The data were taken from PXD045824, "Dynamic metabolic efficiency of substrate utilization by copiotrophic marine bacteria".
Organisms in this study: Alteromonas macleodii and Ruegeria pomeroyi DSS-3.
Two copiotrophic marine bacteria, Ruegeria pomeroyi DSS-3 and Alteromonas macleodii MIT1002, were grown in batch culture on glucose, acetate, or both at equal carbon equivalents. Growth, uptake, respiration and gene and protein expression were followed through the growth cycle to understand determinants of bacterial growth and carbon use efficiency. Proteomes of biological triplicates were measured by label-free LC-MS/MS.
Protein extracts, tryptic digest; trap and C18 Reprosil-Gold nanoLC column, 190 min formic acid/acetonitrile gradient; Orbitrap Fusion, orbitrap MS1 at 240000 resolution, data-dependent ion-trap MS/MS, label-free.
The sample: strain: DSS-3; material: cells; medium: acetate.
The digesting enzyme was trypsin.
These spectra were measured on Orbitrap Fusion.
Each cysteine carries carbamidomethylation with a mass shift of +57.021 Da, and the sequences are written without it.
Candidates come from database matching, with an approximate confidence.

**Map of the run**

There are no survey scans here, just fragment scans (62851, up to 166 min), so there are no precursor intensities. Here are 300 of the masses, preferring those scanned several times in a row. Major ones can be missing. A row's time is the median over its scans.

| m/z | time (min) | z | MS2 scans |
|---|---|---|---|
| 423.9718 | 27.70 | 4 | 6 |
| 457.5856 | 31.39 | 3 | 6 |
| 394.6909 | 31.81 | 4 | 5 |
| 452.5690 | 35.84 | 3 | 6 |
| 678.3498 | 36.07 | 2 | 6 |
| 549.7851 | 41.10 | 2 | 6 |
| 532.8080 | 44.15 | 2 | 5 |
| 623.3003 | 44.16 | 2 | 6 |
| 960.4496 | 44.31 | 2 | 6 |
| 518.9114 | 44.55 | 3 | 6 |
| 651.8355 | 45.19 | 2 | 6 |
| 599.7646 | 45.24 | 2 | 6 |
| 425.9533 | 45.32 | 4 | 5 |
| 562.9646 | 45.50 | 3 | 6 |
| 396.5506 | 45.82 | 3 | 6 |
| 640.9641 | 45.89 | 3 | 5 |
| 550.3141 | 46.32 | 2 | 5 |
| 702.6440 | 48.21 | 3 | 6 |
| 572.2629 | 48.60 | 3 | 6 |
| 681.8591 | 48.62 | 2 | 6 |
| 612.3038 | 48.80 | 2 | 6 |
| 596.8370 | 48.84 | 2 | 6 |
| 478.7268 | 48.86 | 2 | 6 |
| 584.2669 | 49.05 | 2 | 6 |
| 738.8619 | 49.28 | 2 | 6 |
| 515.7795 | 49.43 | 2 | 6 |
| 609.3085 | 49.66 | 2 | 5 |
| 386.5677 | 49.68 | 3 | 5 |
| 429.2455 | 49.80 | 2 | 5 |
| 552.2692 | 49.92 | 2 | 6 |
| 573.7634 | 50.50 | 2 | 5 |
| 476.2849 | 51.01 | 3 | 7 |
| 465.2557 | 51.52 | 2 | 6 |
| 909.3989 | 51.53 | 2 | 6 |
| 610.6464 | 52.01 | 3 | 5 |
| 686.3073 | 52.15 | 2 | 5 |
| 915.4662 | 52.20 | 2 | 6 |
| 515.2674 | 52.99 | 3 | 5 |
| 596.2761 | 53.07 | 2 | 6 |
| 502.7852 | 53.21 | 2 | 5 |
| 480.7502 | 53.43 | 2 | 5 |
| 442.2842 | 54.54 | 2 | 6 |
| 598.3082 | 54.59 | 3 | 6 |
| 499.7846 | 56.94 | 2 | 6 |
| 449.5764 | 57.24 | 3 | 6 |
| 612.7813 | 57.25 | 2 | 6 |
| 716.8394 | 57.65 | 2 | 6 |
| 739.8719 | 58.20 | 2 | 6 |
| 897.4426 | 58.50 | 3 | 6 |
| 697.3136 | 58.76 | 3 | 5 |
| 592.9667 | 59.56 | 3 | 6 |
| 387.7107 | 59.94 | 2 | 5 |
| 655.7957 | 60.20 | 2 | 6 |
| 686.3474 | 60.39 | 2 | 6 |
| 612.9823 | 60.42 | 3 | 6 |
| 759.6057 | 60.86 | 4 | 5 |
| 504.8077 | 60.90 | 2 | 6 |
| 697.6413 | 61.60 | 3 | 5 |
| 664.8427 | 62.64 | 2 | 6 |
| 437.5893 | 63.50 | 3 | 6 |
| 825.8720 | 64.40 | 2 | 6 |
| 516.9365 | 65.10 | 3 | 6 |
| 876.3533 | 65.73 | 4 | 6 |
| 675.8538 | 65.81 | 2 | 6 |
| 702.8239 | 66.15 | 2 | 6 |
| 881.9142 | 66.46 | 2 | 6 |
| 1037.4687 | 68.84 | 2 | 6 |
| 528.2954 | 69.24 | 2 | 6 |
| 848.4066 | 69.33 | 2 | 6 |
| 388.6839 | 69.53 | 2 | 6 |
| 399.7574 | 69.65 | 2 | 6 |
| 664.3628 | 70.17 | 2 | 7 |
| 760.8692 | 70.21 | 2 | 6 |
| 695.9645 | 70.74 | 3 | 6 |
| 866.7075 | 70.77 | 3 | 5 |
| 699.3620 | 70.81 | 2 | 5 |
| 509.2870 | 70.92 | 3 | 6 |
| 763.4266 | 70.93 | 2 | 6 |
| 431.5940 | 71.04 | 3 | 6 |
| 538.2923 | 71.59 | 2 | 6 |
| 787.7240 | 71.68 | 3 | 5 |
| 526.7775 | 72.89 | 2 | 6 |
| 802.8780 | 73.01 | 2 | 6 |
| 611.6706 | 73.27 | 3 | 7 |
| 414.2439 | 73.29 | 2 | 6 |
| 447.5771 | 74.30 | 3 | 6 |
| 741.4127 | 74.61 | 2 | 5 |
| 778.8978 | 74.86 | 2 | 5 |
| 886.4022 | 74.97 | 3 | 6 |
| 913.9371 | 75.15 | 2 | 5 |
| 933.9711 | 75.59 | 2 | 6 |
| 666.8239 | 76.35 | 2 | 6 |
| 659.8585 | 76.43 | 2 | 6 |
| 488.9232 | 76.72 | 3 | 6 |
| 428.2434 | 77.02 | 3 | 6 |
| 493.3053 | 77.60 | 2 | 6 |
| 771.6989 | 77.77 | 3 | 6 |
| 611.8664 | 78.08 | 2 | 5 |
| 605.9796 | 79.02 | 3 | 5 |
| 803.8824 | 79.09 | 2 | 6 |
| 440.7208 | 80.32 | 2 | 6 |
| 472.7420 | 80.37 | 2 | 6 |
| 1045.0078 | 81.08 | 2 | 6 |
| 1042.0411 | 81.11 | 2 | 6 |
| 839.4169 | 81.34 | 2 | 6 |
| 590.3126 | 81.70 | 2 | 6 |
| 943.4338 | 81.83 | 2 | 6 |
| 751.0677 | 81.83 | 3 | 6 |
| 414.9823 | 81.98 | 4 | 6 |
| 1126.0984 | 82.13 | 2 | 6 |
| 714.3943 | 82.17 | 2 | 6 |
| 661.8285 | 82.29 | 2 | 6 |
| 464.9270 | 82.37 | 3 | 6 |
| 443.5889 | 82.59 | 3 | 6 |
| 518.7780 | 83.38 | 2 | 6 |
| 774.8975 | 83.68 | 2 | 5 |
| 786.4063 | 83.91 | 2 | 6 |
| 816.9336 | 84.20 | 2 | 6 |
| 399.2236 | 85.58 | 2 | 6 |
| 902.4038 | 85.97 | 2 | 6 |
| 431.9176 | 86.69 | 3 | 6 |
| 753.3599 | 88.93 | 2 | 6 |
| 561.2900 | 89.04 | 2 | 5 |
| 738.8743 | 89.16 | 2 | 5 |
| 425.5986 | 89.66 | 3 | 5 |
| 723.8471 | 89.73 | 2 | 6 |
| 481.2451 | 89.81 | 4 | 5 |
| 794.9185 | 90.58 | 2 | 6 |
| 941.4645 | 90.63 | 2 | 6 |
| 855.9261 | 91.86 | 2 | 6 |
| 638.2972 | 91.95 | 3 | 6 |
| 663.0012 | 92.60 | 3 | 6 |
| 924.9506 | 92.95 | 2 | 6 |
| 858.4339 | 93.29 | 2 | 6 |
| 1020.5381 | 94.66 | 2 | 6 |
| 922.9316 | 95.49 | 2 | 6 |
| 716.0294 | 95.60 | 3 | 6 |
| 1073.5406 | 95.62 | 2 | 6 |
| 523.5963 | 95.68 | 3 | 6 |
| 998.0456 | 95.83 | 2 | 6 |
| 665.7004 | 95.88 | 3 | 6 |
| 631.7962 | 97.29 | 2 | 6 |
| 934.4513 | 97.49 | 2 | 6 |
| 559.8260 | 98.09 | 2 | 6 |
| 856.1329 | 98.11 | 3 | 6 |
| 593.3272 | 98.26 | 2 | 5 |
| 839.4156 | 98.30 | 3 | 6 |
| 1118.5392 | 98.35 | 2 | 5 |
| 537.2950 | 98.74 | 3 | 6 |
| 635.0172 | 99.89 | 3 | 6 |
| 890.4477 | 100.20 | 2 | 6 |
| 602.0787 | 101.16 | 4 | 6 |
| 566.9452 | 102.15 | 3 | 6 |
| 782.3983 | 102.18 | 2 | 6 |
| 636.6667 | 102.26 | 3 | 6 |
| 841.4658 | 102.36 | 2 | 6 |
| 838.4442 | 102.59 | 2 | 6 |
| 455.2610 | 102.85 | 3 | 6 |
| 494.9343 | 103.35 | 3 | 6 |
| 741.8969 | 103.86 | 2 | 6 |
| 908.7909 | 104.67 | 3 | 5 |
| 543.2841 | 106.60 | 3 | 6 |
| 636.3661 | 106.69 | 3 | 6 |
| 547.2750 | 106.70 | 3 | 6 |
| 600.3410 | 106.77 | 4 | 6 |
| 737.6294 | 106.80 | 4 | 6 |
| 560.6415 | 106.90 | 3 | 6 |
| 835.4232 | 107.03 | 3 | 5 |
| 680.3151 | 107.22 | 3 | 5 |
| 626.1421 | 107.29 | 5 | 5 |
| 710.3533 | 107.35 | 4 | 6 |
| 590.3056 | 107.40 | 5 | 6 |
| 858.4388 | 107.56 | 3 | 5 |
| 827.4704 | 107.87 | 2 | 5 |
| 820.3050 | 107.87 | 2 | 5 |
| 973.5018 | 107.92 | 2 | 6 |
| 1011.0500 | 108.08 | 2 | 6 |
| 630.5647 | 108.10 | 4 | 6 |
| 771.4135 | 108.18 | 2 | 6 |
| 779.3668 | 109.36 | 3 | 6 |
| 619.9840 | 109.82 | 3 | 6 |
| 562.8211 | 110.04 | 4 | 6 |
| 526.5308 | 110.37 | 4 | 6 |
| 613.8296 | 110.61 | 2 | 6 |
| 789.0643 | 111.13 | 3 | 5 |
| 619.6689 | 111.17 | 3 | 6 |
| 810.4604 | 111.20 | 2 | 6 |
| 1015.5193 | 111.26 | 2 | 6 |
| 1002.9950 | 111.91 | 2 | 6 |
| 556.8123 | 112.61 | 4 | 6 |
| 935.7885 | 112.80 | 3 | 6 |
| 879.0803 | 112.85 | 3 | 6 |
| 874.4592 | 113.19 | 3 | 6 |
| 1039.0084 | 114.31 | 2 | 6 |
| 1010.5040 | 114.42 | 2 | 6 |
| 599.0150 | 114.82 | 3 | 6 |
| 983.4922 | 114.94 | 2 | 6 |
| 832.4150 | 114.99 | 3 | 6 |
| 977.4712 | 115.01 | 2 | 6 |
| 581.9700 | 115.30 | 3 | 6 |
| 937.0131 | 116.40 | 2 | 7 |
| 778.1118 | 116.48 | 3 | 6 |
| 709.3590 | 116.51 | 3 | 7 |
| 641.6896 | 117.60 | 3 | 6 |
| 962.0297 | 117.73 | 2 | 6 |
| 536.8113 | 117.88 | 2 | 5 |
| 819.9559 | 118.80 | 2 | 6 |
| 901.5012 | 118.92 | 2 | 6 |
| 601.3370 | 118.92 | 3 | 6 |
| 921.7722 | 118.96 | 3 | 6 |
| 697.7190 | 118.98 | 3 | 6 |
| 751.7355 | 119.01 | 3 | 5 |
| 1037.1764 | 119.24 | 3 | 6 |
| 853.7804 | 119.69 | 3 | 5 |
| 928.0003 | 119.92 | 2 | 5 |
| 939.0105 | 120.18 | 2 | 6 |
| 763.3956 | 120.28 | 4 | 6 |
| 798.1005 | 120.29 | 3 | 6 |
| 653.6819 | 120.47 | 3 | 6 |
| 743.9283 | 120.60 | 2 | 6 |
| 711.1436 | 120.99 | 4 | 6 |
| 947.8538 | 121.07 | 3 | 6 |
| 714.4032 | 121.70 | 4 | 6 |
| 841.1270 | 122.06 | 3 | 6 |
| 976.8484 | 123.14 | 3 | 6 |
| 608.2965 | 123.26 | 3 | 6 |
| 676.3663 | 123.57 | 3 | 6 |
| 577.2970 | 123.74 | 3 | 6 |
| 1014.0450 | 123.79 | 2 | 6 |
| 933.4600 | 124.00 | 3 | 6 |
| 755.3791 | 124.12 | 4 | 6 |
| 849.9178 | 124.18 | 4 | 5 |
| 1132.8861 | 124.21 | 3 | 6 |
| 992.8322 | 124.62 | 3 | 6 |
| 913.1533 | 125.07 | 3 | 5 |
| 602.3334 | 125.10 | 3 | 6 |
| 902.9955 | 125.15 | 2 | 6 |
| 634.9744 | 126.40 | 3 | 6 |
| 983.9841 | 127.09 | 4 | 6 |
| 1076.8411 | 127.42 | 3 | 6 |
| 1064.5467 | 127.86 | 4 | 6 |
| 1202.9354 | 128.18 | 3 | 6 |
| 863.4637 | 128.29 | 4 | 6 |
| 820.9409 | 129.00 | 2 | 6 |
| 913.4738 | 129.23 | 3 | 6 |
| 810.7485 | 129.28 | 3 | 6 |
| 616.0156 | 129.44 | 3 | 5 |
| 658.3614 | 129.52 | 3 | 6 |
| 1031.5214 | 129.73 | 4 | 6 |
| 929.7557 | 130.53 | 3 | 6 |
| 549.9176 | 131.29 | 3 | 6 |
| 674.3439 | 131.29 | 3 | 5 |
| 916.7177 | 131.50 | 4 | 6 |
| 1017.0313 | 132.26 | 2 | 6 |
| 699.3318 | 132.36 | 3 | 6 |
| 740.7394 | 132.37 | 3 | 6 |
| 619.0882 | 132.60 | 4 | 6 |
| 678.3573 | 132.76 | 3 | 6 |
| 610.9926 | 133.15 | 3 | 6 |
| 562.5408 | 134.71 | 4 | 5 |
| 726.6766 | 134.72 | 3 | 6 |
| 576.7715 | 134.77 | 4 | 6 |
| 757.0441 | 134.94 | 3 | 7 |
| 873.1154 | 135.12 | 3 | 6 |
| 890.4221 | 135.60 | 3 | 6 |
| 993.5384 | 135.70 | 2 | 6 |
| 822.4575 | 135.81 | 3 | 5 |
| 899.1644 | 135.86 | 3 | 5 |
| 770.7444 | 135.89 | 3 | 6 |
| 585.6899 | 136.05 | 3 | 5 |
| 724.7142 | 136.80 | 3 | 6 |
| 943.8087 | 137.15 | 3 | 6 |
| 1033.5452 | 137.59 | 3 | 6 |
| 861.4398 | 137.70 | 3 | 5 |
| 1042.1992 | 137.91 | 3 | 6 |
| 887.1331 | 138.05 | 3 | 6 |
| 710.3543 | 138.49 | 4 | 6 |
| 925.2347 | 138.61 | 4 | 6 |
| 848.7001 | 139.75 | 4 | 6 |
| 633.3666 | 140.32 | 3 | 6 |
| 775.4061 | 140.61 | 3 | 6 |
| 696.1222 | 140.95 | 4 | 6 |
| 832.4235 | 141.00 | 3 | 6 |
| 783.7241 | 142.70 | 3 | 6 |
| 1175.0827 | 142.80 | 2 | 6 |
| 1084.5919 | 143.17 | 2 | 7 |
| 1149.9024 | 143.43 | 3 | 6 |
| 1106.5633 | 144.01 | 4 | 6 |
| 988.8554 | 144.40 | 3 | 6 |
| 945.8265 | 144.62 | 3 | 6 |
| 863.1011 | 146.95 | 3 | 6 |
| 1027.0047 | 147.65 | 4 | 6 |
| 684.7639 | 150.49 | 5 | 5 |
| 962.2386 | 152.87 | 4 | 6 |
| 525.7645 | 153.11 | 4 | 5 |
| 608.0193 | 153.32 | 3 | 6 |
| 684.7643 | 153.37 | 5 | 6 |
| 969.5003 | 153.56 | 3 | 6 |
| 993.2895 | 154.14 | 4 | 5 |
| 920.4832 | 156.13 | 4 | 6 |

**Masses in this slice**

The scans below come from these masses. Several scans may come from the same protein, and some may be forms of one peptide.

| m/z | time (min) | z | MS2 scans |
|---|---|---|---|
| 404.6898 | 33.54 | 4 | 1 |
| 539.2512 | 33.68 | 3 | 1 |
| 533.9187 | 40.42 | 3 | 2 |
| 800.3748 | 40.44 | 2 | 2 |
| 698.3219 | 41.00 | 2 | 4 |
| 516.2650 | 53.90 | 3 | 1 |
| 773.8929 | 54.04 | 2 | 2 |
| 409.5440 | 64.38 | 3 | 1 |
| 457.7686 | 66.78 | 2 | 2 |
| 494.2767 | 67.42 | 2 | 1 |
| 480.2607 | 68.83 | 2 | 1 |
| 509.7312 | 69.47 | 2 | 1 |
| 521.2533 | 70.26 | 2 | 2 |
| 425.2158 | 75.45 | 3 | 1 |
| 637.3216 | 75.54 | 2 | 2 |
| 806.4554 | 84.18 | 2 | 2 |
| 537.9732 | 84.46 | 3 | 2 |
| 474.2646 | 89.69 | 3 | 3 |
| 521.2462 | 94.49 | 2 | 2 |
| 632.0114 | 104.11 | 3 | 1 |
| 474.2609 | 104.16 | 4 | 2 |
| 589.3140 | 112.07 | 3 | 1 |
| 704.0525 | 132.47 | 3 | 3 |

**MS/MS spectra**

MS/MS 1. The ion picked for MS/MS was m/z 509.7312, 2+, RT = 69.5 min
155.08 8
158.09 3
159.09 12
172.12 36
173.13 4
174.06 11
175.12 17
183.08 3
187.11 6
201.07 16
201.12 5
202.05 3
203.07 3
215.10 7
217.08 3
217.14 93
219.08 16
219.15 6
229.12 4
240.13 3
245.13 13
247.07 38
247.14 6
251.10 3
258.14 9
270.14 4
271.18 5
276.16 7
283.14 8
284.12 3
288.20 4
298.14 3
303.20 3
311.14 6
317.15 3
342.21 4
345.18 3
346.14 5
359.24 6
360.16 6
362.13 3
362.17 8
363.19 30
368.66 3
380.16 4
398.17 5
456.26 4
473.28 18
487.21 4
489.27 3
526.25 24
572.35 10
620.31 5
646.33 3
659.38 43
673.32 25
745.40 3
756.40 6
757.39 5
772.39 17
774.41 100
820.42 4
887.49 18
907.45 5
Assignments: 276.16 = y2; 363.19 = y3; 526.25 = y4; 673.32 = y5; 772.39 = y6; 247.07 = b2; 346.14 = b3; 258.14 = y2-H2O; 345.18 = y3-H2O; 219.08 = a2; 362.17 = int(DVF); 380.16 = int(FYS-H2O); 398.17 = int(FYS)
Shortlist:
1. MDVFYSEK [almost certain, 99%]
From: Arginine--tRNA ligase (argS, Q5LQI6)
Probable co-eluting peptide: MLDSVNALR [z=2] - 175.12 = y1; 245.13 = b2; 288.20 = y2; 359.24 = y3; 360.16 = b3; 473.28 = y4; 572.35 = y5; 659.38 = y6; 774.41 = y7

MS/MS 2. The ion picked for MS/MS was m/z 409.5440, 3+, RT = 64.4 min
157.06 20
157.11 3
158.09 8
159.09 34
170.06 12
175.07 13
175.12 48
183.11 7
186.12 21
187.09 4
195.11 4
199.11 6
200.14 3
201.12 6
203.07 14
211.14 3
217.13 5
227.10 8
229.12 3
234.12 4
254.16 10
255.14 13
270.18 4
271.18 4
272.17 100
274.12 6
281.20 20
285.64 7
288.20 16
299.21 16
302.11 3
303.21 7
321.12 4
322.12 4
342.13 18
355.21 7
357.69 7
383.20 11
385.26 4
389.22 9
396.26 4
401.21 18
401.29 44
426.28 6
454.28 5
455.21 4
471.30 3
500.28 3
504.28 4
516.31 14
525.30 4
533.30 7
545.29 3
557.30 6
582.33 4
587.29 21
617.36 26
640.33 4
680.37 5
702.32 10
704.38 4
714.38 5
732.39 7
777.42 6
Assignments: 175.12 = y1; 272.17 = y2; 401.21 = y3; 587.29 = y4; 702.32 = y5; 186.12 = b2; 299.21 = b3; 396.26 = b4; 525.30 = b5; 640.33 = b6; 157.11 = y1-H2O; 158.09 = y1-NH3; 255.14 = y2-NH3; 383.20 = y3-H2O; 285.64 = y4-NH3++; 281.20 = b3-H2O; 199.11 = int(PE-CO); 211.14 = int(LP); 227.10 = int(PE); 274.12 = int(DW-CO); 302.11 = int(DW); 342.13 = int(PED); 455.21 = int(LPED); 159.09 = immonium W
Shortlist:
1. GKLPEDWEPR [almost certain, 99%]
From: Arginine--tRNA ligase (argS, Q5LQI6)
Probable co-eluting peptide: RPTVQVGDPFTEKR [z=4] - 254.16 = b2; 303.21 = y2; 355.21 = b3; 454.28 = b4; 533.30 = y4; 582.33 = b5; 680.37 = y5; 777.42 = y6

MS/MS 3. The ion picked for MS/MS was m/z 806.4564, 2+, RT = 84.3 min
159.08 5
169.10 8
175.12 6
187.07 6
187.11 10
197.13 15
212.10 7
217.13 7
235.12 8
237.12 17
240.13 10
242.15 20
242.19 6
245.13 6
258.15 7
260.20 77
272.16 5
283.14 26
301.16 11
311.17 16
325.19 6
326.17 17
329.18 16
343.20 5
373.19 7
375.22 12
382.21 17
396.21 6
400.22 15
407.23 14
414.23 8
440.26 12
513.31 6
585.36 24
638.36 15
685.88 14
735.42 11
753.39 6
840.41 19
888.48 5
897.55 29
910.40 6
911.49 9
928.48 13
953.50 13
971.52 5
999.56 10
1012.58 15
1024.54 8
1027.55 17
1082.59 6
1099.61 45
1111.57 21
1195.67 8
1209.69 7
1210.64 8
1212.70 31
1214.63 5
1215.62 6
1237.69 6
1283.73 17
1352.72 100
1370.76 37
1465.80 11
Assignments: 260.20 = y2; 375.22 = y3; 585.36 = y5; 897.55 = y8; 1012.58 = y9; 1099.61 = y10; 1212.70 = y11; 1283.73 = y12; 1370.76 = y13; 685.88 = y13++; 735.42 = y14++; 242.15 = b3; 329.18 = b4; 400.22 = b5; 513.31 = b6; 928.48 = b10; 1027.55 = b11; 1237.69 = b13; 1352.72 = b14; 1465.80 = b15; 242.19 = y2-H2O; 1195.67 = y11-NH3; 311.17 = b4-H2O; 382.21 = b5-H2O; 999.56 = a11; 1209.69 = a13; 159.08 = int(SA); 169.10 = int(VS-H2O); 187.11 = int(VS); 197.13 = int(VP); 240.13 = int(AVS-H2O); 258.15 = int(AVS); 326.17 = int(PLD)
Shortlist:
1. AAVSALSDGRVPLDIK [almost certain, 99%]
From: Arginine--tRNA ligase (argS, Q5LQI6)

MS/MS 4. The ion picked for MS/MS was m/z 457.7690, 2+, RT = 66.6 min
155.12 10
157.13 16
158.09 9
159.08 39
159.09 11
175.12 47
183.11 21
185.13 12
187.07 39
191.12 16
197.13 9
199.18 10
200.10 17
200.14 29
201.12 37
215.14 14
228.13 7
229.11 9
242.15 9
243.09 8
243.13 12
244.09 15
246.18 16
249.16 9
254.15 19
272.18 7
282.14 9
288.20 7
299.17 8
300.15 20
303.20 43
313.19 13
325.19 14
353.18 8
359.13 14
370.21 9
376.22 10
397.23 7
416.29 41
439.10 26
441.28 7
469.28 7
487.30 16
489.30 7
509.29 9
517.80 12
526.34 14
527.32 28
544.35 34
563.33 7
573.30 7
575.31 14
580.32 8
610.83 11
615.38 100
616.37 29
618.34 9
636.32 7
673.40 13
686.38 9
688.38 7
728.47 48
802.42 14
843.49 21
Assignments: 246.18 = y2; 303.20 = y3; 416.29 = y4; 544.35 = y5; 615.38 = y6; 728.47 = y7; 843.49 = y8; 187.07 = b2; 300.15 = b3; 527.32 = y5-NH3; 282.14 = b3-H2O; 353.18 = b4-H2O; 159.08 = a2; 157.13 = int(LA-CO); 185.13 = int(LA); 200.10 = int(AQ); 242.15 = int(QL); 299.17 = int(QLG); 313.19 = int(LAQ); 370.21 = int(AQLG)
Shortlist:
1. ADLAQLGVK [almost certain, 99%]
From: Arginine--tRNA ligase (argS, Q5LQI6)

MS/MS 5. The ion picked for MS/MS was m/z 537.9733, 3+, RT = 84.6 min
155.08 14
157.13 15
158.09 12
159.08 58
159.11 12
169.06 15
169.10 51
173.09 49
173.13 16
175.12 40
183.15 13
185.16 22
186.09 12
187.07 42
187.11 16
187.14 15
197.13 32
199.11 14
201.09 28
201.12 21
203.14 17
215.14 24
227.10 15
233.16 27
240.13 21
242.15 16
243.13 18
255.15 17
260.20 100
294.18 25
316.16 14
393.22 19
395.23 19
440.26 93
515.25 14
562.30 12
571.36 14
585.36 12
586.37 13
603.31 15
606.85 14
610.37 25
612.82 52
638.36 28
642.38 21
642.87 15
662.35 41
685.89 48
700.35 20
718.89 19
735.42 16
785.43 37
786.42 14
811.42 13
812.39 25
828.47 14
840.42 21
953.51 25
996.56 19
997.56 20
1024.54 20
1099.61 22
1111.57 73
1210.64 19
The same neutral mass as scan 3, at another charge and at about the same time. Recurring here: that scan's b3, y2, y5, y10, y13++ and y14++.
Assignments: 260.20 = y2; 585.36 = y5; 1099.61 = y10; 606.85 = y11++; 685.89 = y13++; 735.42 = y14++; 242.15 = b3
Shortlist:
1. AAVSALSDGRVPLDIK [highly likely, 90%]
From: Arginine--tRNA ligase (argS, Q5LQI6)

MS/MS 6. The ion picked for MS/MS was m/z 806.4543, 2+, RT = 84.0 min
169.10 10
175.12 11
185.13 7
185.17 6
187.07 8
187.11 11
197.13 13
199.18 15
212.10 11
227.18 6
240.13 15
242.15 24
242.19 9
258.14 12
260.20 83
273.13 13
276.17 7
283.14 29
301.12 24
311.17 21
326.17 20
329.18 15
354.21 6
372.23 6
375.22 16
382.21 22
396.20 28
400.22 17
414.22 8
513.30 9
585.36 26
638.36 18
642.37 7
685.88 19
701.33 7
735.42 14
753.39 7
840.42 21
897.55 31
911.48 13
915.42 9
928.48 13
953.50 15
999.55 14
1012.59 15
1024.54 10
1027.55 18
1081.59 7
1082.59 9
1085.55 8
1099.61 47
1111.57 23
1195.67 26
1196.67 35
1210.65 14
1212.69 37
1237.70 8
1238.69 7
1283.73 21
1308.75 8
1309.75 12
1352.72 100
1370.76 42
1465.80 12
Same neutral mass as scan 5, at another charge. The peaks in common include scan 5's b3, y2, y5, y10, y13++ and y14++.
Assignments: 260.20 = y2; 375.22 = y3; 585.36 = y5; 897.55 = y8; 1012.59 = y9; 1099.61 = y10; 1212.69 = y11; 1283.73 = y12; 642.37 = y12++; 1370.76 = y13; 685.88 = y13++; 735.42 = y14++; 242.15 = b3; 329.18 = b4; 400.22 = b5; 513.30 = b6; 928.48 = b10; 1027.55 = b11; 1352.72 = b14; 1465.80 = b15; 242.19 = y2-H2O; 1081.59 = y10-H2O; 1082.59 = y10-NH3; 1195.67 = y11-NH3; 311.17 = b4-H2O; 382.21 = b5-H2O; 372.23 = a5; 169.10 = int(VS-H2O); 185.13 = int(AL); 187.11 = int(VS); 197.13 = int(VP); 240.13 = int(AVS-H2O); 258.14 = int(AVS); 326.17 = int(PLD); 1196.67 = y11-NH3 M+1
Shortlist:
1. AAVSALSDGRVPLDIK [almost certain, 99%]
From: Arginine--tRNA ligase (argS, Q5LQI6)

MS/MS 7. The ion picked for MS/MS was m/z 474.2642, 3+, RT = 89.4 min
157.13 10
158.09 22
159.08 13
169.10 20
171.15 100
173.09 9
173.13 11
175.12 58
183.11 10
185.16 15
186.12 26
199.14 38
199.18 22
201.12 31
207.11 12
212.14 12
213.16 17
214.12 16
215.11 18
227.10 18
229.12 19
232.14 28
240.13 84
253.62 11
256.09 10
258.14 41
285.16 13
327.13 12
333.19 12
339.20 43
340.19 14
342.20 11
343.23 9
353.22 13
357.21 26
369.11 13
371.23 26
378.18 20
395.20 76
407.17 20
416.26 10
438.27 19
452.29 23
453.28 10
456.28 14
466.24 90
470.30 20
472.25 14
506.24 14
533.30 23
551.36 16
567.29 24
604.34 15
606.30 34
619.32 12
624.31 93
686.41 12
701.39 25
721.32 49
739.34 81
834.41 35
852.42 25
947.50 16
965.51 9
Assignments: 175.12 = y1; 232.14 = y2; 395.20 = y3; 466.24 = y4; 567.29 = y5; 624.31 = y6; 739.34 = y7; 852.42 = y8; 965.51 = y9; 199.14 = b2; 357.21 = b4; 456.28 = b5; 158.09 = y1-NH3; 215.11 = y2-NH3; 378.18 = y3-NH3; 606.30 = y6-H2O; 721.32 = y7-H2O; 834.41 = y8-H2O; 947.50 = y9-H2O; 339.20 = b4-H2O; 438.27 = b5-H2O; 551.36 = b6-H2O; 171.15 = a2; 159.08 = int(GT); 173.09 = int(TA); 173.13 = int(TV-CO); 183.11 = int(TV-H2O); 185.16 = int(VL-CO); 201.12 = int(TV); 213.16 = int(VL); 229.12 = int(LD); 240.13 = int(VGT-H2O); 258.14 = int(VGT); 371.23 = int(GTVL)
Shortlist:
1. VVGTVLLDGTAYGR [almost certain, 99%]
From: Arginine--tRNA ligase (argS, Q5LQI6)

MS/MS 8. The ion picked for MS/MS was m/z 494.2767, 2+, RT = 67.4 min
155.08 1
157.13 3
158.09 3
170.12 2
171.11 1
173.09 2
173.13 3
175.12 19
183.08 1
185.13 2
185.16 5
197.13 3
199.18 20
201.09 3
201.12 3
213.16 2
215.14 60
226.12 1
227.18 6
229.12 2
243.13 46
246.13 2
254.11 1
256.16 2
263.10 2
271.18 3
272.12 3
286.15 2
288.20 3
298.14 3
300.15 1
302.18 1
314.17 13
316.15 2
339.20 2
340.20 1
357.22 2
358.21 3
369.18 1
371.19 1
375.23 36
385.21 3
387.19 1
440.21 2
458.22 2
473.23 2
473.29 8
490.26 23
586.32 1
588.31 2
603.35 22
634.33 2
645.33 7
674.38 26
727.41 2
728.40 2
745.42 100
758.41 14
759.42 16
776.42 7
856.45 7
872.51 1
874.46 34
Assignments: 175.12 = y1; 288.20 = y2; 375.23 = y3; 490.26 = y4; 603.35 = y5; 302.18 = y5++; 674.38 = y6; 745.42 = y7; 874.46 = y8; 243.13 = b2; 314.17 = b3; 385.21 = b4; 158.09 = y1-NH3; 271.18 = y2-NH3; 358.21 = y3-NH3; 473.23 = y4-NH3; 586.32 = y5-NH3; 727.41 = y7-H2O; 728.40 = y7-NH3; 856.45 = y8-H2O; 215.14 = a2; 157.13 = int(AI-CO); 173.09 = int(EA-CO); 173.13 = int(SL-CO); 183.08 = int(EA-H2O); 185.13 = int(AI); 201.09 = int(EA); 201.12 = int(SL); 229.12 = int(ID); 254.11 = int(EAA-H2O); 256.16 = int(AAI); 272.12 = int(EAA); 298.14 = int(IDS-H2O); 300.15 = int(AID); 316.15 = int(IDS); 371.19 = int(AAID); 387.19 = int(AIDS)
Shortlist:
1. IEAAIDSLR [almost certain, 99%]
From: Arginine--tRNA ligase (argS, Q5LQI6)

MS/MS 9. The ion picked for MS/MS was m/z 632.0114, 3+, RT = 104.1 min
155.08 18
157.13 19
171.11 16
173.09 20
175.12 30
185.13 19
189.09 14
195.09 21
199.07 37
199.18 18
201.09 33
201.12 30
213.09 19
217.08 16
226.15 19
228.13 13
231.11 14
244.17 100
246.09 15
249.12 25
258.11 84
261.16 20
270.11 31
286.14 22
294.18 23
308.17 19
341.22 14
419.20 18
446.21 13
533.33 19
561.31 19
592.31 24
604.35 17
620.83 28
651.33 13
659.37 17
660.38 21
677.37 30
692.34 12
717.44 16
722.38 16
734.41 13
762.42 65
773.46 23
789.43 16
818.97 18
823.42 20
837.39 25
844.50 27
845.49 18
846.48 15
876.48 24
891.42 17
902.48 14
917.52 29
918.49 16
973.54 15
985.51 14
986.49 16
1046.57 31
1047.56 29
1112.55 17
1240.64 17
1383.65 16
Assignments: 533.33 = y4; 604.35 = y5; 717.44 = y6; 846.48 = y7; 917.52 = y8; 1046.57 = y9; 592.31 = y10++; 1240.64 = y11; 620.83 = y11++; 677.37 = y12++; 762.42 = y14++; 818.97 = y15++; 876.48 = y16++; 258.11 = b3; 286.14 = int(DLG); 308.17 = int(LGH); 341.22 = int(GLLG)
Shortlist:
1. AADLGLLGHEAELAVMRK [almost certain, 99%]
From: Arginine--tRNA ligase (argS, Q5LQI6)

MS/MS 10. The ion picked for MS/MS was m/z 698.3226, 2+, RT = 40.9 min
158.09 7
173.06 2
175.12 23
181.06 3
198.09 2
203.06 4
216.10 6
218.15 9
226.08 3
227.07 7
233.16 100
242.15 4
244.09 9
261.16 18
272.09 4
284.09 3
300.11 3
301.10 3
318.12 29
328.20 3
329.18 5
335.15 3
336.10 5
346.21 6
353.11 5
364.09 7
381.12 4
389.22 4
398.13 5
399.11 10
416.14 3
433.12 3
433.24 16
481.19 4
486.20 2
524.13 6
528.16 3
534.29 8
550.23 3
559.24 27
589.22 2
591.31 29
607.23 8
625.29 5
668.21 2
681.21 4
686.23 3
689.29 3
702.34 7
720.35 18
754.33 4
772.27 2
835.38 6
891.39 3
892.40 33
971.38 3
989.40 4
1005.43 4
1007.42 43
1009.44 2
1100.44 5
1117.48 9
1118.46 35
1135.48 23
Assignments: 218.15 = y2; 346.21 = y3; 433.24 = y4; 534.29 = y5; 591.31 = y6; 720.35 = y7; 835.38 = y8; 892.40 = y9; 1007.42 = y10; 1135.48 = y11; 261.16 = b2; 389.22 = b3; 328.20 = y3-H2O; 329.18 = y3-NH3; 702.34 = y7-H2O; 1117.48 = y11-H2O; 1118.46 = y11-NH3; 559.24 = y11-H2O++; 233.16 = a2; 173.06 = int(DG); 198.09 = int(SQ-H2O); 216.10 = int(SQ); 242.15 = int(IQ); 244.09 = int(QD); 416.14 = int(QDGD)
Shortlist:
1. FIQDGDEGTSQAK [almost certain, 99%]
From: Arginine--tRNA ligase (argS, Q5LQI6)

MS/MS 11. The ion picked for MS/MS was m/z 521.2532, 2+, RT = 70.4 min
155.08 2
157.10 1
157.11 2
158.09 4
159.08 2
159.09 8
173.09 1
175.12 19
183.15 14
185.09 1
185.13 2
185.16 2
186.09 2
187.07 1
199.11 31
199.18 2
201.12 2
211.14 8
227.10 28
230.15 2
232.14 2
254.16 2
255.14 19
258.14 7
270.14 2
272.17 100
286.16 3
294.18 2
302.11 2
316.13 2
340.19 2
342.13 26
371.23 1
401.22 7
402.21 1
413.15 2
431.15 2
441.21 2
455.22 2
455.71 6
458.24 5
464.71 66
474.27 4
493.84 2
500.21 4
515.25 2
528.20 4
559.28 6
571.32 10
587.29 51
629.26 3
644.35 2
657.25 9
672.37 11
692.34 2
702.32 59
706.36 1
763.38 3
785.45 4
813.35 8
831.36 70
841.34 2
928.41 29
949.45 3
Against scan 2, this peptide measures about 185.12 Da lighter. Recurring here: scan 2's y1, y2, y3, y4 and y5. Shifted by that mass: scan 2's b4 to 211.14 (b2 here), b5 to 340.19 (b3 here), b6 to 455.22 (b4 here).
Assignments: 175.12 = y1; 272.17 = y2; 401.22 = y3; 587.29 = y4; 702.32 = y5; 831.36 = y6; 928.41 = y7; 464.71 = y7++; 211.14 = b2; 340.19 = b3; 455.22 = b4; 157.11 = y1-H2O; 158.09 = y1-NH3; 254.16 = y2-H2O; 255.14 = y2-NH3; 813.35 = y6-H2O; 455.71 = y7-H2O++; 183.15 = a2; 199.11 = int(PE-CO); 227.10 = int(PE); 302.11 = int(DW); 316.13 = int(WE); 342.13 = int(PED); 413.15 = int(EDW-H2O); 431.15 = int(EDW); 528.20 = int(PEDW); 657.25 = int(PEDWE); 159.09 = immonium W
Shortlist:
1. LPEDWEPR [almost certain, 99%]
From: Arginine--tRNA ligase (argS, Q5LQI6)

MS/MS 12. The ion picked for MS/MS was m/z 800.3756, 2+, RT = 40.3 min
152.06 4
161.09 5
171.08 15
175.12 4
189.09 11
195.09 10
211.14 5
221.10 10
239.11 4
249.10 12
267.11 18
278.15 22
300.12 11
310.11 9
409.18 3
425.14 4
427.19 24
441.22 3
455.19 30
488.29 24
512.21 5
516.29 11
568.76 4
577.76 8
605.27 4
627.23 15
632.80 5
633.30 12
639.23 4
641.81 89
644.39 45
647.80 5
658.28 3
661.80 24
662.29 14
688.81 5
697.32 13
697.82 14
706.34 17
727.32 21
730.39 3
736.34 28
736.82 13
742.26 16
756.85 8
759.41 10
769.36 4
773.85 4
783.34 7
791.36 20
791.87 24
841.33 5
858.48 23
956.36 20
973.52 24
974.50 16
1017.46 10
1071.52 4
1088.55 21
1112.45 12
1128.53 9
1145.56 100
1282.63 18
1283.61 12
Assignments: 278.15 = y2; 488.29 = y4; 644.39 = y5; 759.41 = y6; 858.48 = y7; 973.52 = y8; 1088.55 = y9; 1145.56 = y10; 1282.63 = y11; 641.81 = y11++; 706.34 = y12++; 756.85 = y13++; 189.09 = b2; 455.19 = b4; 512.21 = b5; 627.23 = b6; 742.26 = b7; 841.33 = b8; 956.36 = b9; 1112.45 = b10; 605.27 = b11++; 661.80 = b12++; 727.32 = b13++; 1071.52 = y9-NH3; 1128.53 = y10-NH3; 632.80 = y11-H2O++; 633.30 = y11-NH3++; 697.32 = y12-H2O++; 697.82 = y12-NH3++; 171.08 = b2-H2O; 300.12 = b3-H2O; 161.09 = a2; 427.19 = a4; 791.36 = p-H2O++; 791.87 = p-NH3++; 195.09 = int(HG); 211.14 = int(PI); 239.11 = int(EH-CO); 249.10 = int(EH-H2O); 267.11 = int(EH); 310.11 = int(HGD); 425.14 = int(HGDD)
Shortlist:
1. STEHGDDVDRPIMK [almost certain, 99%]
From: Arginine--tRNA ligase (argS, Q5LQI6)

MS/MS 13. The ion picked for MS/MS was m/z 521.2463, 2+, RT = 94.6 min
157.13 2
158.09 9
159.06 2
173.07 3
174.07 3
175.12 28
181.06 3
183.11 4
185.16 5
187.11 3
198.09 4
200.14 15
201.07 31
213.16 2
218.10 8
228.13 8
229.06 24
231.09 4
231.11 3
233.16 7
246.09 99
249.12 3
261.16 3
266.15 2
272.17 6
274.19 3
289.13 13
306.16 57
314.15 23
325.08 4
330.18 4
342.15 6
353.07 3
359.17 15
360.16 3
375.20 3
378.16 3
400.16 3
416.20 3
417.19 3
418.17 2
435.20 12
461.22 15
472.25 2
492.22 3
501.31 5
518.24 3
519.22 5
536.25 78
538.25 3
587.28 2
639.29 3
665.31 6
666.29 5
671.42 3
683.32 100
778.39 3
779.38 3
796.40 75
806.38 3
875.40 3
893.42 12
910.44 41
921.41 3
Assignments: 175.12 = y1; 306.16 = y2; 435.20 = y3; 536.25 = y4; 683.32 = y5; 796.40 = y6; 910.44 = y7; 246.09 = b2; 359.17 = b3; 158.09 = y1-NH3; 289.13 = y2-NH3; 417.19 = y3-H2O; 418.17 = y3-NH3; 518.24 = y4-H2O; 519.22 = y4-NH3; 665.31 = y5-H2O; 666.29 = y5-NH3; 778.39 = y6-H2O; 893.42 = y7-NH3; 229.06 = b2-NH3; 342.15 = b3-NH3; 218.10 = a2; 200.14 = int(NL-CO); 228.13 = int(NL); 231.11 = int(FT-H2O); 233.16 = int(LF-CO); 249.12 = int(FT); 261.16 = int(LF); 360.16 = int(FTE-H2O); 375.20 = int(NLF); 378.16 = int(FTE)
Shortlist:
1. MNLFTEMR [almost certain, 99%]
From: Arginine--tRNA ligase (argS, Q5LQI6)

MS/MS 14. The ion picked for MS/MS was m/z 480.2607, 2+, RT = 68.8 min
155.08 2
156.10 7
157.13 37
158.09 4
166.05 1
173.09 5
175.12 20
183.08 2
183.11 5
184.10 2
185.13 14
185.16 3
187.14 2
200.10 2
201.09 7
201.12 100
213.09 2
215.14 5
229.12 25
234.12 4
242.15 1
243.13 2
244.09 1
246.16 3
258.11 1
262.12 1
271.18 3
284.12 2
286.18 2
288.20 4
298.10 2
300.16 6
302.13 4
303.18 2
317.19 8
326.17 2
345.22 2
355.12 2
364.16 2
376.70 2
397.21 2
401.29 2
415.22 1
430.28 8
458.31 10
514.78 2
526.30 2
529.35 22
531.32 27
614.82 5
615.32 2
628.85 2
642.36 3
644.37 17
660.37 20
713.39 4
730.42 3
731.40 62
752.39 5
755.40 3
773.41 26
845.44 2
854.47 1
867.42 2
Assignments: 175.12 = y1; 246.16 = y2; 317.19 = y3; 430.28 = y4; 531.32 = y5; 660.37 = y6; 731.40 = y7; 229.12 = b2; 158.09 = y1-NH3; 642.36 = y6-H2O; 713.39 = y7-H2O; 201.12 = a2; 157.13 = int(IA-CO); 173.09 = int(AE-CO); 183.08 = int(AE-H2O); 185.13 = int(IA); 187.14 = int(TL-CO); 201.09 = int(AE); 215.14 = int(TL); 284.12 = int(AET-H2O); 286.18 = int(TLA); 302.13 = int(AET); 415.22 = int(IAET)
Shortlist:
1. DIAETLAAR [almost certain, 99%]
From: Arginine--tRNA ligase (argS, Q5LQI6)

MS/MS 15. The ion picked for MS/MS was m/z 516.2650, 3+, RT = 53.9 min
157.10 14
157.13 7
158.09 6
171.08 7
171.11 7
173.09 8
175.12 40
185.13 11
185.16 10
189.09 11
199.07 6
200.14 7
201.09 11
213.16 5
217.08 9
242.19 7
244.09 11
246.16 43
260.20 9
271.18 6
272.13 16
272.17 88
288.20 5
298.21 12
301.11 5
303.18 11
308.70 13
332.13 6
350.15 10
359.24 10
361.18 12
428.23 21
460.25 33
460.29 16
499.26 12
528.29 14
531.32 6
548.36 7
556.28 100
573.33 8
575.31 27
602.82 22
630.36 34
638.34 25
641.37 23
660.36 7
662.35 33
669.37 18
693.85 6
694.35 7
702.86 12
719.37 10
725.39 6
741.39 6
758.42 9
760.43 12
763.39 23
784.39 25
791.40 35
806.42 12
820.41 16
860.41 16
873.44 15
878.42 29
Assignments: 175.12 = y1; 288.20 = y2; 359.24 = y3; 575.31 = y5; 662.35 = y6; 763.39 = y7; 878.42 = y8; 428.23 = b4; 499.26 = b5; 556.28 = b6; 669.37 = b7; 784.39 = b8; 158.09 = y1-NH3; 271.18 = y2-NH3; 860.41 = y8-H2O; 528.29 = a6; 641.37 = a7
Shortlist:
1. RAAEAGIDTSDTALR [almost certain, 99%]
From: Arginine--tRNA ligase (argS, Q5LQI6)
Probable co-eluting peptide: GVDQGLVDAR [z=2] - 157.10 = b2; 246.16 = y2; 272.13 = b3; 361.18 = y3; 460.25 = y4; 573.33 = y5; 630.36 = y6; 758.42 = y7; 873.44 = y8

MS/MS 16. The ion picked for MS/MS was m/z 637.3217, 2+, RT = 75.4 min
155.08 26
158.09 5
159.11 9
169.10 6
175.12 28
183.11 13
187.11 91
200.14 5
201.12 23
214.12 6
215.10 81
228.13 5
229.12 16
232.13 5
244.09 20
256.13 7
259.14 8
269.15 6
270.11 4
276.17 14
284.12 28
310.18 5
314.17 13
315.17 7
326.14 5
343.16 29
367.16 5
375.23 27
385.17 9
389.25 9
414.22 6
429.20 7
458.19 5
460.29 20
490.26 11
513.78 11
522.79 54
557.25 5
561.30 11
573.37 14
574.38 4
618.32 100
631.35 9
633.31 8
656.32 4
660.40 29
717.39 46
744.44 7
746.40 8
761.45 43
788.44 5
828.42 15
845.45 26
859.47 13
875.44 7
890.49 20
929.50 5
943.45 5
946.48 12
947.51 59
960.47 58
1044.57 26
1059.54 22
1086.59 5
Assignments: 175.12 = y1; 276.17 = y2; 375.23 = y3; 490.26 = y4; 561.30 = y5; 618.32 = y6; 717.39 = y7; 845.45 = y8; 960.47 = y9; 1059.54 = y10; 215.10 = b2; 314.17 = b3; 429.20 = b4; 557.25 = b5; 656.32 = b6; 158.09 = y1-NH3; 259.14 = y2-NH3; 828.42 = y8-NH3; 414.22 = y8-H2O++; 943.45 = y9-NH3; 187.11 = a2; 183.11 = int(VT-H2O); 200.14 = int(QV-CO); 201.12 = int(VT); 228.13 = int(QV); 244.09 = int(DQ); 343.16 = int(VDQ)
Shortlist:
1. DVVDQVGADVTR [almost certain, 99%]
From: Arginine--tRNA ligase (argS, Q5LQI6)
Probable co-eluting peptide: LDPGETSLALTR [z=2] - 229.12 = b2; 389.25 = y3; 460.29 = y4; 573.37 = y5; 660.40 = y6; 761.45 = y7; 890.49 = y8; 947.51 = y9; 1044.57 = y10

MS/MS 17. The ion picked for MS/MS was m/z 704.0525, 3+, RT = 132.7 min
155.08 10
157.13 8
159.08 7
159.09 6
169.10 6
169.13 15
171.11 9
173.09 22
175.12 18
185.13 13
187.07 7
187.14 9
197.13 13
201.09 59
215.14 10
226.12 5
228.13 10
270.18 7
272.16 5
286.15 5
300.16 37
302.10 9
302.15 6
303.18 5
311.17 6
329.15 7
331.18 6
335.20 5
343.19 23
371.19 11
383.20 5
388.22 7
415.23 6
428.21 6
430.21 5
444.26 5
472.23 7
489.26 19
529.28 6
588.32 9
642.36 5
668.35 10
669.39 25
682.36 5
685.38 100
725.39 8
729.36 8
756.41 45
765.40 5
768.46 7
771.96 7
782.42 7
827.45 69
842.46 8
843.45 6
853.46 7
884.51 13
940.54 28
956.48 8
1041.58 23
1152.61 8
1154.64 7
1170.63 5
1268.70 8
Assignments: 175.12 = y1; 303.18 = y2; 489.26 = y3; 588.32 = y4; 685.38 = y5; 343.19 = y5++; 756.41 = y6; 827.45 = y7; 940.54 = y8; 1041.58 = y9; 201.09 = b2; 300.16 = b3; 371.19 = b4; 428.21 = b5; 729.36 = b8; 956.48 = b10; 286.15 = y2-NH3; 472.23 = y3-NH3; 668.35 = y5-NH3; 1152.61 = b12-H2O; 173.09 = a2; 272.16 = a3; 155.08 = int(GP); 157.13 = int(LA-CO); 169.10 = int(AP); 169.13 = int(PV-CO); 171.11 = int(VA); 185.13 = int(LA); 187.14 = int(LT-CO); 197.13 = int(PV); 215.14 = int(LT); 226.12 = int(AGP); 228.13 = int(LN); 302.15 = int(PGF); 415.23 = int(PGFL); 529.28 = int(PGFLN); 642.36 = int(PGFLNL); 159.09 = immonium W
Shortlist:
1. AEVAGPGFLNLTLAAPVWQR [almost certain, 99%]
From: Arginine--tRNA ligase (argS, Q5LQI6)
Probable co-eluting peptide: DADYAPVYTDTLSLDMGTIVPAISGPK [z=4] - 187.07 = b2; 302.10 = b3; 388.22 = y4; 669.39 = y7; 768.46 = y8

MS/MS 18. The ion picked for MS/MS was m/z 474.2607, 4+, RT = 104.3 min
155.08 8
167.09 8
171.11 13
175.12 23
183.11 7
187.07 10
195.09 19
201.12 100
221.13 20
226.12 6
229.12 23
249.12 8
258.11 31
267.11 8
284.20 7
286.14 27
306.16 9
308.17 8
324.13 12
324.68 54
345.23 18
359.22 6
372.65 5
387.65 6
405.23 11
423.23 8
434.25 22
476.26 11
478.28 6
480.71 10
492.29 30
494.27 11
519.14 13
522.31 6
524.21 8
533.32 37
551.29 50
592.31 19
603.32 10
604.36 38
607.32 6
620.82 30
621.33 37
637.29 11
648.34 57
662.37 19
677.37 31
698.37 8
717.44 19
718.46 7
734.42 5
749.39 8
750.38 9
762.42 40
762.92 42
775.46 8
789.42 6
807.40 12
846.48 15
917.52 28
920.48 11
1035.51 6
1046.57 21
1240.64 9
The same neutral mass as scan 9, at another charge and at about the same time. Recurring here: that scan's y7, y8, y9, y10++, y11, y11++, y12++ and y14++.
Assignments: 434.25 = y3; 533.32 = y4; 604.36 = y5; 717.44 = y6; 359.22 = y6++; 846.48 = y7; 917.52 = y8; 1046.57 = y9; 592.31 = y10++; 1240.64 = y11; 620.82 = y11++; 677.37 = y12++; 762.42 = y14++; 258.11 = b3; 284.20 = int(LGL); 286.14 = int(DLG); 308.17 = int(LGH); 324.13 = int(GHE); 621.33 = y11++ M+1; 762.92 = y14++ M+1
Shortlist:
1. AADLGLLGHEAELAVMRK [almost certain, 99%]
From: Arginine--tRNA ligase (argS, Q5LQI6)
Probable co-eluting peptide: KVVMFGLPGAFTR [z=3] - 175.12 = y1; 423.23 = y3; 494.27 = y4; 551.29 = y5; 648.34 = y6; 662.37 = b6; 775.46 = b7

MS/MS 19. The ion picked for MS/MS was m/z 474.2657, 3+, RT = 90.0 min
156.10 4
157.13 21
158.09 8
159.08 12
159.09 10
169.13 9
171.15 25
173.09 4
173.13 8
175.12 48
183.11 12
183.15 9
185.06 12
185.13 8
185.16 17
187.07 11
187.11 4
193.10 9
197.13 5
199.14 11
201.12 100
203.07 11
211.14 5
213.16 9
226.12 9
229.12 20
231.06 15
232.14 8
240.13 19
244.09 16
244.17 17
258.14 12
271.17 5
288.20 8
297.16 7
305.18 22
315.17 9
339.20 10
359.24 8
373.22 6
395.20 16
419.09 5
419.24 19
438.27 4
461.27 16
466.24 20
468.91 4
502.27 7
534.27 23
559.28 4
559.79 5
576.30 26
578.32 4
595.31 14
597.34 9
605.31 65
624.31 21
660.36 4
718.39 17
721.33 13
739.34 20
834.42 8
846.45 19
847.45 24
Same precursor as scan 7. Recurring here: scan 7's b2, y1, y2, y3, y4, y6 and y7.
Assignments: 175.12 = y1; 232.14 = y2; 395.20 = y3; 466.24 = y4; 624.31 = y6; 739.34 = y7; 199.14 = b2; 158.09 = y1-NH3; 721.33 = y7-H2O; 339.20 = b4-H2O; 438.27 = b5-H2O; 171.15 = a2; 240.13 = int(VGT-H2O); 258.14 = int(VGT)
Shortlist:
1. VVGTVLLDGTAYGR [almost certain, 99%]
From: Arginine--tRNA ligase (argS, Q5LQI6)

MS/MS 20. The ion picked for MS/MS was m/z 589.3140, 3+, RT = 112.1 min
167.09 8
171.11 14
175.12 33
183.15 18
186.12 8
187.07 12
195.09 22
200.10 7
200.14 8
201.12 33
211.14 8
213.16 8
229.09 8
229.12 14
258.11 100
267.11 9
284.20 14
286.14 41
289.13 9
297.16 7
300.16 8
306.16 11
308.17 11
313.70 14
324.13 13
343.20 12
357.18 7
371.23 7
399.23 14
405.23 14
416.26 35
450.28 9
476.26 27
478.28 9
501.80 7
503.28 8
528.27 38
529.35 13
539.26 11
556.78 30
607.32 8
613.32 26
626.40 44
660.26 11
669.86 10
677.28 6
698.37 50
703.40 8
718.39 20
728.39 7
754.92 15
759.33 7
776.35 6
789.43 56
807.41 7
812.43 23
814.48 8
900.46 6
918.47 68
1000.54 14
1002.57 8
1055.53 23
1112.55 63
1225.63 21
Relative to scan 9, this peptide measures about 128.09 Da lighter. Recurring here: that scan's b3. Moved by the same mass: scan 9's y4 to 405.23 (y3 here), y5 to 476.26 (y4 here), y7 to 718.39 (y6 here), y8 to 789.43 (y7 here), y9 to 918.47 (y8 here).
Assignments: 175.12 = y1; 306.16 = y2; 405.23 = y3; 476.26 = y4; 718.39 = y6; 789.43 = y7; 918.47 = y8; 1055.53 = y9; 528.27 = y9++; 1112.55 = y10; 556.78 = y10++; 1225.63 = y11; 613.32 = y11++; 669.86 = y12++; 698.37 = y13++; 754.92 = y14++; 812.43 = y15++; 258.11 = b3; 289.13 = y2-NH3; 900.46 = y8-H2O; 167.09 = int(GH-CO); 171.11 = int(LG); 187.07 = int(AD); 195.09 = int(GH); 201.12 = int(DL-CO); 229.12 = int(DL); 267.11 = int(HE); 284.20 = int(LGL); 286.14 = int(DLG); 300.16 = int(ADL); 308.17 = int(LGH); 324.13 = int(GHE); 357.18 = int(ADLG); 399.23 = int(DLGL)
Shortlist:
1. AADLGLLGHEAELAVMR [almost certain, 99%]
From: Arginine--tRNA ligase (argS, Q5LQI6)
Probable co-eluting peptide: VGGNYGEVFAQNIGESTPIGLAR [z=4] - 416.26 = y4; 529.35 = y5; 626.40 = y6; 677.28 = b7; 776.35 = b8; 814.48 = y8; 1000.54 = y10

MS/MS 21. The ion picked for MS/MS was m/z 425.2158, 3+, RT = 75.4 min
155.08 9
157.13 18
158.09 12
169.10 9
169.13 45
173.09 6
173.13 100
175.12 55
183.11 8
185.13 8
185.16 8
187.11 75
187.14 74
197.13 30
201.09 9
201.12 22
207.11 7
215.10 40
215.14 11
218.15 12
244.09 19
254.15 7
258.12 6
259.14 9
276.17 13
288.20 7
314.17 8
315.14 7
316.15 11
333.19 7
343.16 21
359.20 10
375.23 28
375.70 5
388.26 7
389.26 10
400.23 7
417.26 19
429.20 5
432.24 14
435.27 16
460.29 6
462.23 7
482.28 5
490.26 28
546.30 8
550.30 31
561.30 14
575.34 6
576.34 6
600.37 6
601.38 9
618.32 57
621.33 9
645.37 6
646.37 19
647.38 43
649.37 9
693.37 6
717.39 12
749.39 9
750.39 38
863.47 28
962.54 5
Same neutral mass as scan 16, in a different charge state and at about the same time. Shared peaks include that scan's b4, y1, y2, y3, y4, y5, y6 and y7.
Assignments: 175.12 = y1; 276.17 = y2; 375.23 = y3; 490.26 = y4; 561.30 = y5; 618.32 = y6; 717.39 = y7; 215.10 = b2; 314.17 = b3; 429.20 = b4; 158.09 = y1-NH3; 259.14 = y2-NH3; 187.11 = a2; 244.09 = int(GAD); 316.15 = int(DVT); 343.16 = int(VDQ)
Shortlist:
1. DVVDQVGADVTR [almost certain, 99%]
From: Arginine--tRNA ligase (argS, Q5LQI6)
Probable co-eluting peptide: TIPVIGFEGGKR [z=3] - 215.14 = b2; 417.26 = y4; 546.30 = y5; 693.37 = y6; 750.39 = y7; 863.47 = y8; 962.54 = y9

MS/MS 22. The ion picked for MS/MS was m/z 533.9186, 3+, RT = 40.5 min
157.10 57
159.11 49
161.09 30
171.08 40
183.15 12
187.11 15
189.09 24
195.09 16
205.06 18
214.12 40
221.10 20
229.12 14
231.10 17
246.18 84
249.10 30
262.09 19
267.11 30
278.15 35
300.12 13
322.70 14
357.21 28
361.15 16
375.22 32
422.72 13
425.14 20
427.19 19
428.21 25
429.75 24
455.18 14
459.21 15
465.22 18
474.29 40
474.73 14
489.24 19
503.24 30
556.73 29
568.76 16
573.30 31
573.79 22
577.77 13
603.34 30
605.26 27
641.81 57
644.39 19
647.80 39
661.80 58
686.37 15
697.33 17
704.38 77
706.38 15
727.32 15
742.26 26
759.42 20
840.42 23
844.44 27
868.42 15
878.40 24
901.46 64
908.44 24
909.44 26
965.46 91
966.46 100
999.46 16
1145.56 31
The same neutral mass as scan 12, at another charge and at about the same time. Recurring here: that scan's b11++, b12++, b13++, y2, y5, y6, y10 and y11++.
Assignments: 278.15 = y2; 644.39 = y5; 322.70 = y5++; 759.42 = y6; 429.75 = y7++; 1145.56 = y10; 641.81 = y11++; 428.21 = y11+++; 189.09 = b2; 742.26 = b7; 556.73 = b10++; 605.26 = b11++; 661.80 = b12++; 727.32 = b13++; 697.33 = y12-H2O++; 171.08 = b2-H2O; 300.12 = b3-H2O; 161.09 = a2; 425.14 = int(HGDD)
Shortlist:
1. STEHGDDVDRPIMK [almost certain, 99%]
From: Arginine--tRNA ligase (argS, Q5LQI6)
Probable co-eluting peptide: VGGM(+15.99)TEVEVK [z=2] - 157.10 = b2; 214.12 = b3; 246.18 = y2; 361.15 = b4; 375.22 = y3; 474.29 = y4; 603.34 = y5; 704.38 = y6; 908.44 = y8; 965.46 = y9

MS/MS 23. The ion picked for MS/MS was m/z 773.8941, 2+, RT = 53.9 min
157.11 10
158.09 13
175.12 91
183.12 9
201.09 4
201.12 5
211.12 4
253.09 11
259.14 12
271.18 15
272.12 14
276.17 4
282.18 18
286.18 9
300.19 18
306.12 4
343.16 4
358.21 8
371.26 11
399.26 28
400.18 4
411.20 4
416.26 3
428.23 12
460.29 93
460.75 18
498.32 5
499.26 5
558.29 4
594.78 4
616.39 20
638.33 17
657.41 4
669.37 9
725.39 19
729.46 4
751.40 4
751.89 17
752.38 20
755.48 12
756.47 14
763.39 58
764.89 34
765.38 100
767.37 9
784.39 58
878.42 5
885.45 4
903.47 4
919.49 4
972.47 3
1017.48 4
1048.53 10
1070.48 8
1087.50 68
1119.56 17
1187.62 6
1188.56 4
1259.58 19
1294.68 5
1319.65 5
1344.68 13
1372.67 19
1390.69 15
Same neutral mass as scan 15, in a different charge state and at about the same time. Recurring here: scan 15's b4, b5, b7, b8, y1, y7 and y8.
Assignments: 175.12 = y1; 460.29 = y4; 763.39 = y7; 878.42 = y8; 1048.53 = y10; 1119.56 = y11; 1319.65 = y13; 1390.69 = y14; 428.23 = b4; 499.26 = b5; 669.37 = b7; 784.39 = b8; 885.45 = b9; 972.47 = b10; 1087.50 = b11; 1188.56 = b12; 594.78 = b12++; 1259.58 = b13; 1372.67 = b14; 157.11 = y1-H2O; 158.09 = y1-NH3; 271.18 = y2-NH3; 558.29 = y5-NH3; 211.12 = b2-NH3; 411.20 = b4-NH3; 767.37 = b8-NH3; 1070.48 = b11-NH3; 1344.68 = a14; 764.89 = p-H2O++; 765.38 = p-NH3++; 201.09 = int(AE); 272.12 = int(AAE); 286.18 = int(TAL); 343.16 = int(AAEA)
Shortlist:
1. RAAEAGIDTSDTALR [almost certain, 99%]
From: Arginine--tRNA ligase (argS, Q5LQI6)

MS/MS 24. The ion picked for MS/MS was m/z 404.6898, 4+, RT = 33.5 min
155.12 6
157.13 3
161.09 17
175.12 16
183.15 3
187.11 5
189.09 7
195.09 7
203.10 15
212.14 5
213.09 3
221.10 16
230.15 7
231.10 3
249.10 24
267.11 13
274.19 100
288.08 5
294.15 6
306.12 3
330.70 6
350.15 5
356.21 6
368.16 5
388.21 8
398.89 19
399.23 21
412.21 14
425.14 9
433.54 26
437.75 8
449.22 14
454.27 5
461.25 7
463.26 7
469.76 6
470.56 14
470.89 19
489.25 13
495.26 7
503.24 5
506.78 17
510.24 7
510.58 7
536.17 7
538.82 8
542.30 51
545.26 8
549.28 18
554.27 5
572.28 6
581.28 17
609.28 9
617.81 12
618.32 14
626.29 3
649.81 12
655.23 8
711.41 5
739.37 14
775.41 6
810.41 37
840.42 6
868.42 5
Relative to scan 12, this peptide measures about 15.99 Da heavier. Shared peaks include that scan's b2. Moved by the same mass, divided by the ion's charge: that scan's y2 to 294.15, y6 to 775.41, y11++ to 649.81.
Assignments: 294.15 = y2; 330.70 = y5++; 775.41 = y6; 388.21 = y6++; 437.75 = y7++; 495.26 = y8++; 581.28 = y10++; 649.81 = y11++; 433.54 = y11+++; 510.24 = y13+++; 189.09 = b2; 230.15 = y2-CH4SO; 711.41 = y6-CH4SO; 356.21 = y6-CH4SO++; 549.28 = y10-CH4SO++; 572.28 = y10-H2O++; 617.81 = y11-CH4SO++; 161.09 = a2; 510.58 = y13+++ M+1; 618.32 = y11-CH4SO++ M+1
Shortlist:
1. STEHGDDVDRPIM(+15.99)K [almost certain, 99%]
From: Arginine--tRNA ligase (argS, Q5LQI6)

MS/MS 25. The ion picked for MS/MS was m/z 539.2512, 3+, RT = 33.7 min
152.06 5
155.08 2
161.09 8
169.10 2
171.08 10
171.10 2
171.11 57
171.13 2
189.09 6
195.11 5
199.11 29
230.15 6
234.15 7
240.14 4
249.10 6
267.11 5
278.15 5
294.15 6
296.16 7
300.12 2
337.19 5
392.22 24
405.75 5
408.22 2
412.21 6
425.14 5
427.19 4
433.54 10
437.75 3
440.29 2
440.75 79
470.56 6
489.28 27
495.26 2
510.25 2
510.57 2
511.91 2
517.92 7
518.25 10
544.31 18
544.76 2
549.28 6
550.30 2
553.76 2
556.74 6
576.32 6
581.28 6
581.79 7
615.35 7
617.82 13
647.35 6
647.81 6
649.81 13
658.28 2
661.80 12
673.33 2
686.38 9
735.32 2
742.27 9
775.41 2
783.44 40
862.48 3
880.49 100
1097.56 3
The same neutral mass as scan 24, at another charge and at about the same time. Shared peaks include scan 24's b2, y2, y6, y7++, y8++, y10++, y11++ and y11+++.
Assignments: 294.15 = y2; 775.41 = y6; 437.75 = y7++; 495.26 = y8++; 581.28 = y10++; 649.81 = y11++; 433.54 = y11+++; 189.09 = b2; 742.27 = b7; 556.74 = b10++; 661.80 = b12++; 735.32 = b13++; 230.15 = y2-CH4SO; 405.75 = y7-CH4SO++; 1097.56 = y10-CH4SO; 549.28 = y10-CH4SO++; 617.82 = y11-CH4SO++; 171.08 = b2-H2O; 300.12 = b3-H2O; 161.09 = a2; 517.92 = p-CH4SO+++; 518.25 = p-CH4SO+++ M+1; 581.79 = y10++ M+1
Shortlist:
1. STEHGDDVDRPIM(+15.99)K [highly likely, 90%]
From: Arginine--tRNA ligase (argS, Q5LQI6)
Probable co-eluting peptide: TPPPAAPAAASK [z=2] - 199.11 = b2; 234.15 = y2; 296.16 = b3; 544.31 = y6; 615.35 = y7; 686.38 = y8; 783.44 = y9; 880.49 = y10

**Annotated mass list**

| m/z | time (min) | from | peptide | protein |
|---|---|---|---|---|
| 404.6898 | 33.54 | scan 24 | STEHGDDVDRPIM(+15.99)K | argS |
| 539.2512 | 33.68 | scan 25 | STEHGDDVDRPIM(+15.99)K | argS |
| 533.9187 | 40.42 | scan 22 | STEHGDDVDRPIMK | argS |
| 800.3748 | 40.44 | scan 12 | STEHGDDVDRPIMK | argS |
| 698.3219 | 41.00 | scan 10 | FIQDGDEGTSQAK | argS |
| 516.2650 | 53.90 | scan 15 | RAAEAGIDTSDTALR | argS |
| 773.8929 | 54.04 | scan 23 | RAAEAGIDTSDTALR | argS |
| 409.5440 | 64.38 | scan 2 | GKLPEDWEPR | argS |
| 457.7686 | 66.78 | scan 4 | ADLAQLGVK | argS |
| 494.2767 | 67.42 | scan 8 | IEAAIDSLR | argS |
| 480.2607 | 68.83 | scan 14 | DIAETLAAR | argS |
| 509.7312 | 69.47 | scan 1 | MDVFYSEK | argS |
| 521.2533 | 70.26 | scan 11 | LPEDWEPR | argS |
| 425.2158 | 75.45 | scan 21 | DVVDQVGADVTR | argS |
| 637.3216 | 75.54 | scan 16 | DVVDQVGADVTR | argS |
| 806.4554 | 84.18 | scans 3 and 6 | AAVSALSDGRVPLDIK | argS |
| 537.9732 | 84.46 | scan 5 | AAVSALSDGRVPLDIK | argS |
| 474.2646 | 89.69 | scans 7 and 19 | VVGTVLLDGTAYGR | argS |
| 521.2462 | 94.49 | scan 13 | MNLFTEMR | argS |
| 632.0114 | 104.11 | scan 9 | AADLGLLGHEAELAVMRK | argS |
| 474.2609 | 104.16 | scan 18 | AADLGLLGHEAELAVMRK | argS |
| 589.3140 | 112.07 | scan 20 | AADLGLLGHEAELAVMR | argS |
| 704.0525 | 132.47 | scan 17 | AEVAGPGFLNLTLAAPVWQR | argS |

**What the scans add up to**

- Scans 1, 2, 3, 4, 5, 6, 7, 8, 9, 10, 11, 12, 13, 14, 15, 16, 17, 18, 19, 20, 21, 22, 23, 24 and 25: 16 peptides of Arginine--tRNA ligase (argS, Q5LQI6). These scans cover residues 1-8, 64-72, 82-115, 247-263, 271-279, 294-303, 310-323, 366-381, 409-420, 464-496 and 542-554 of its 581 residues.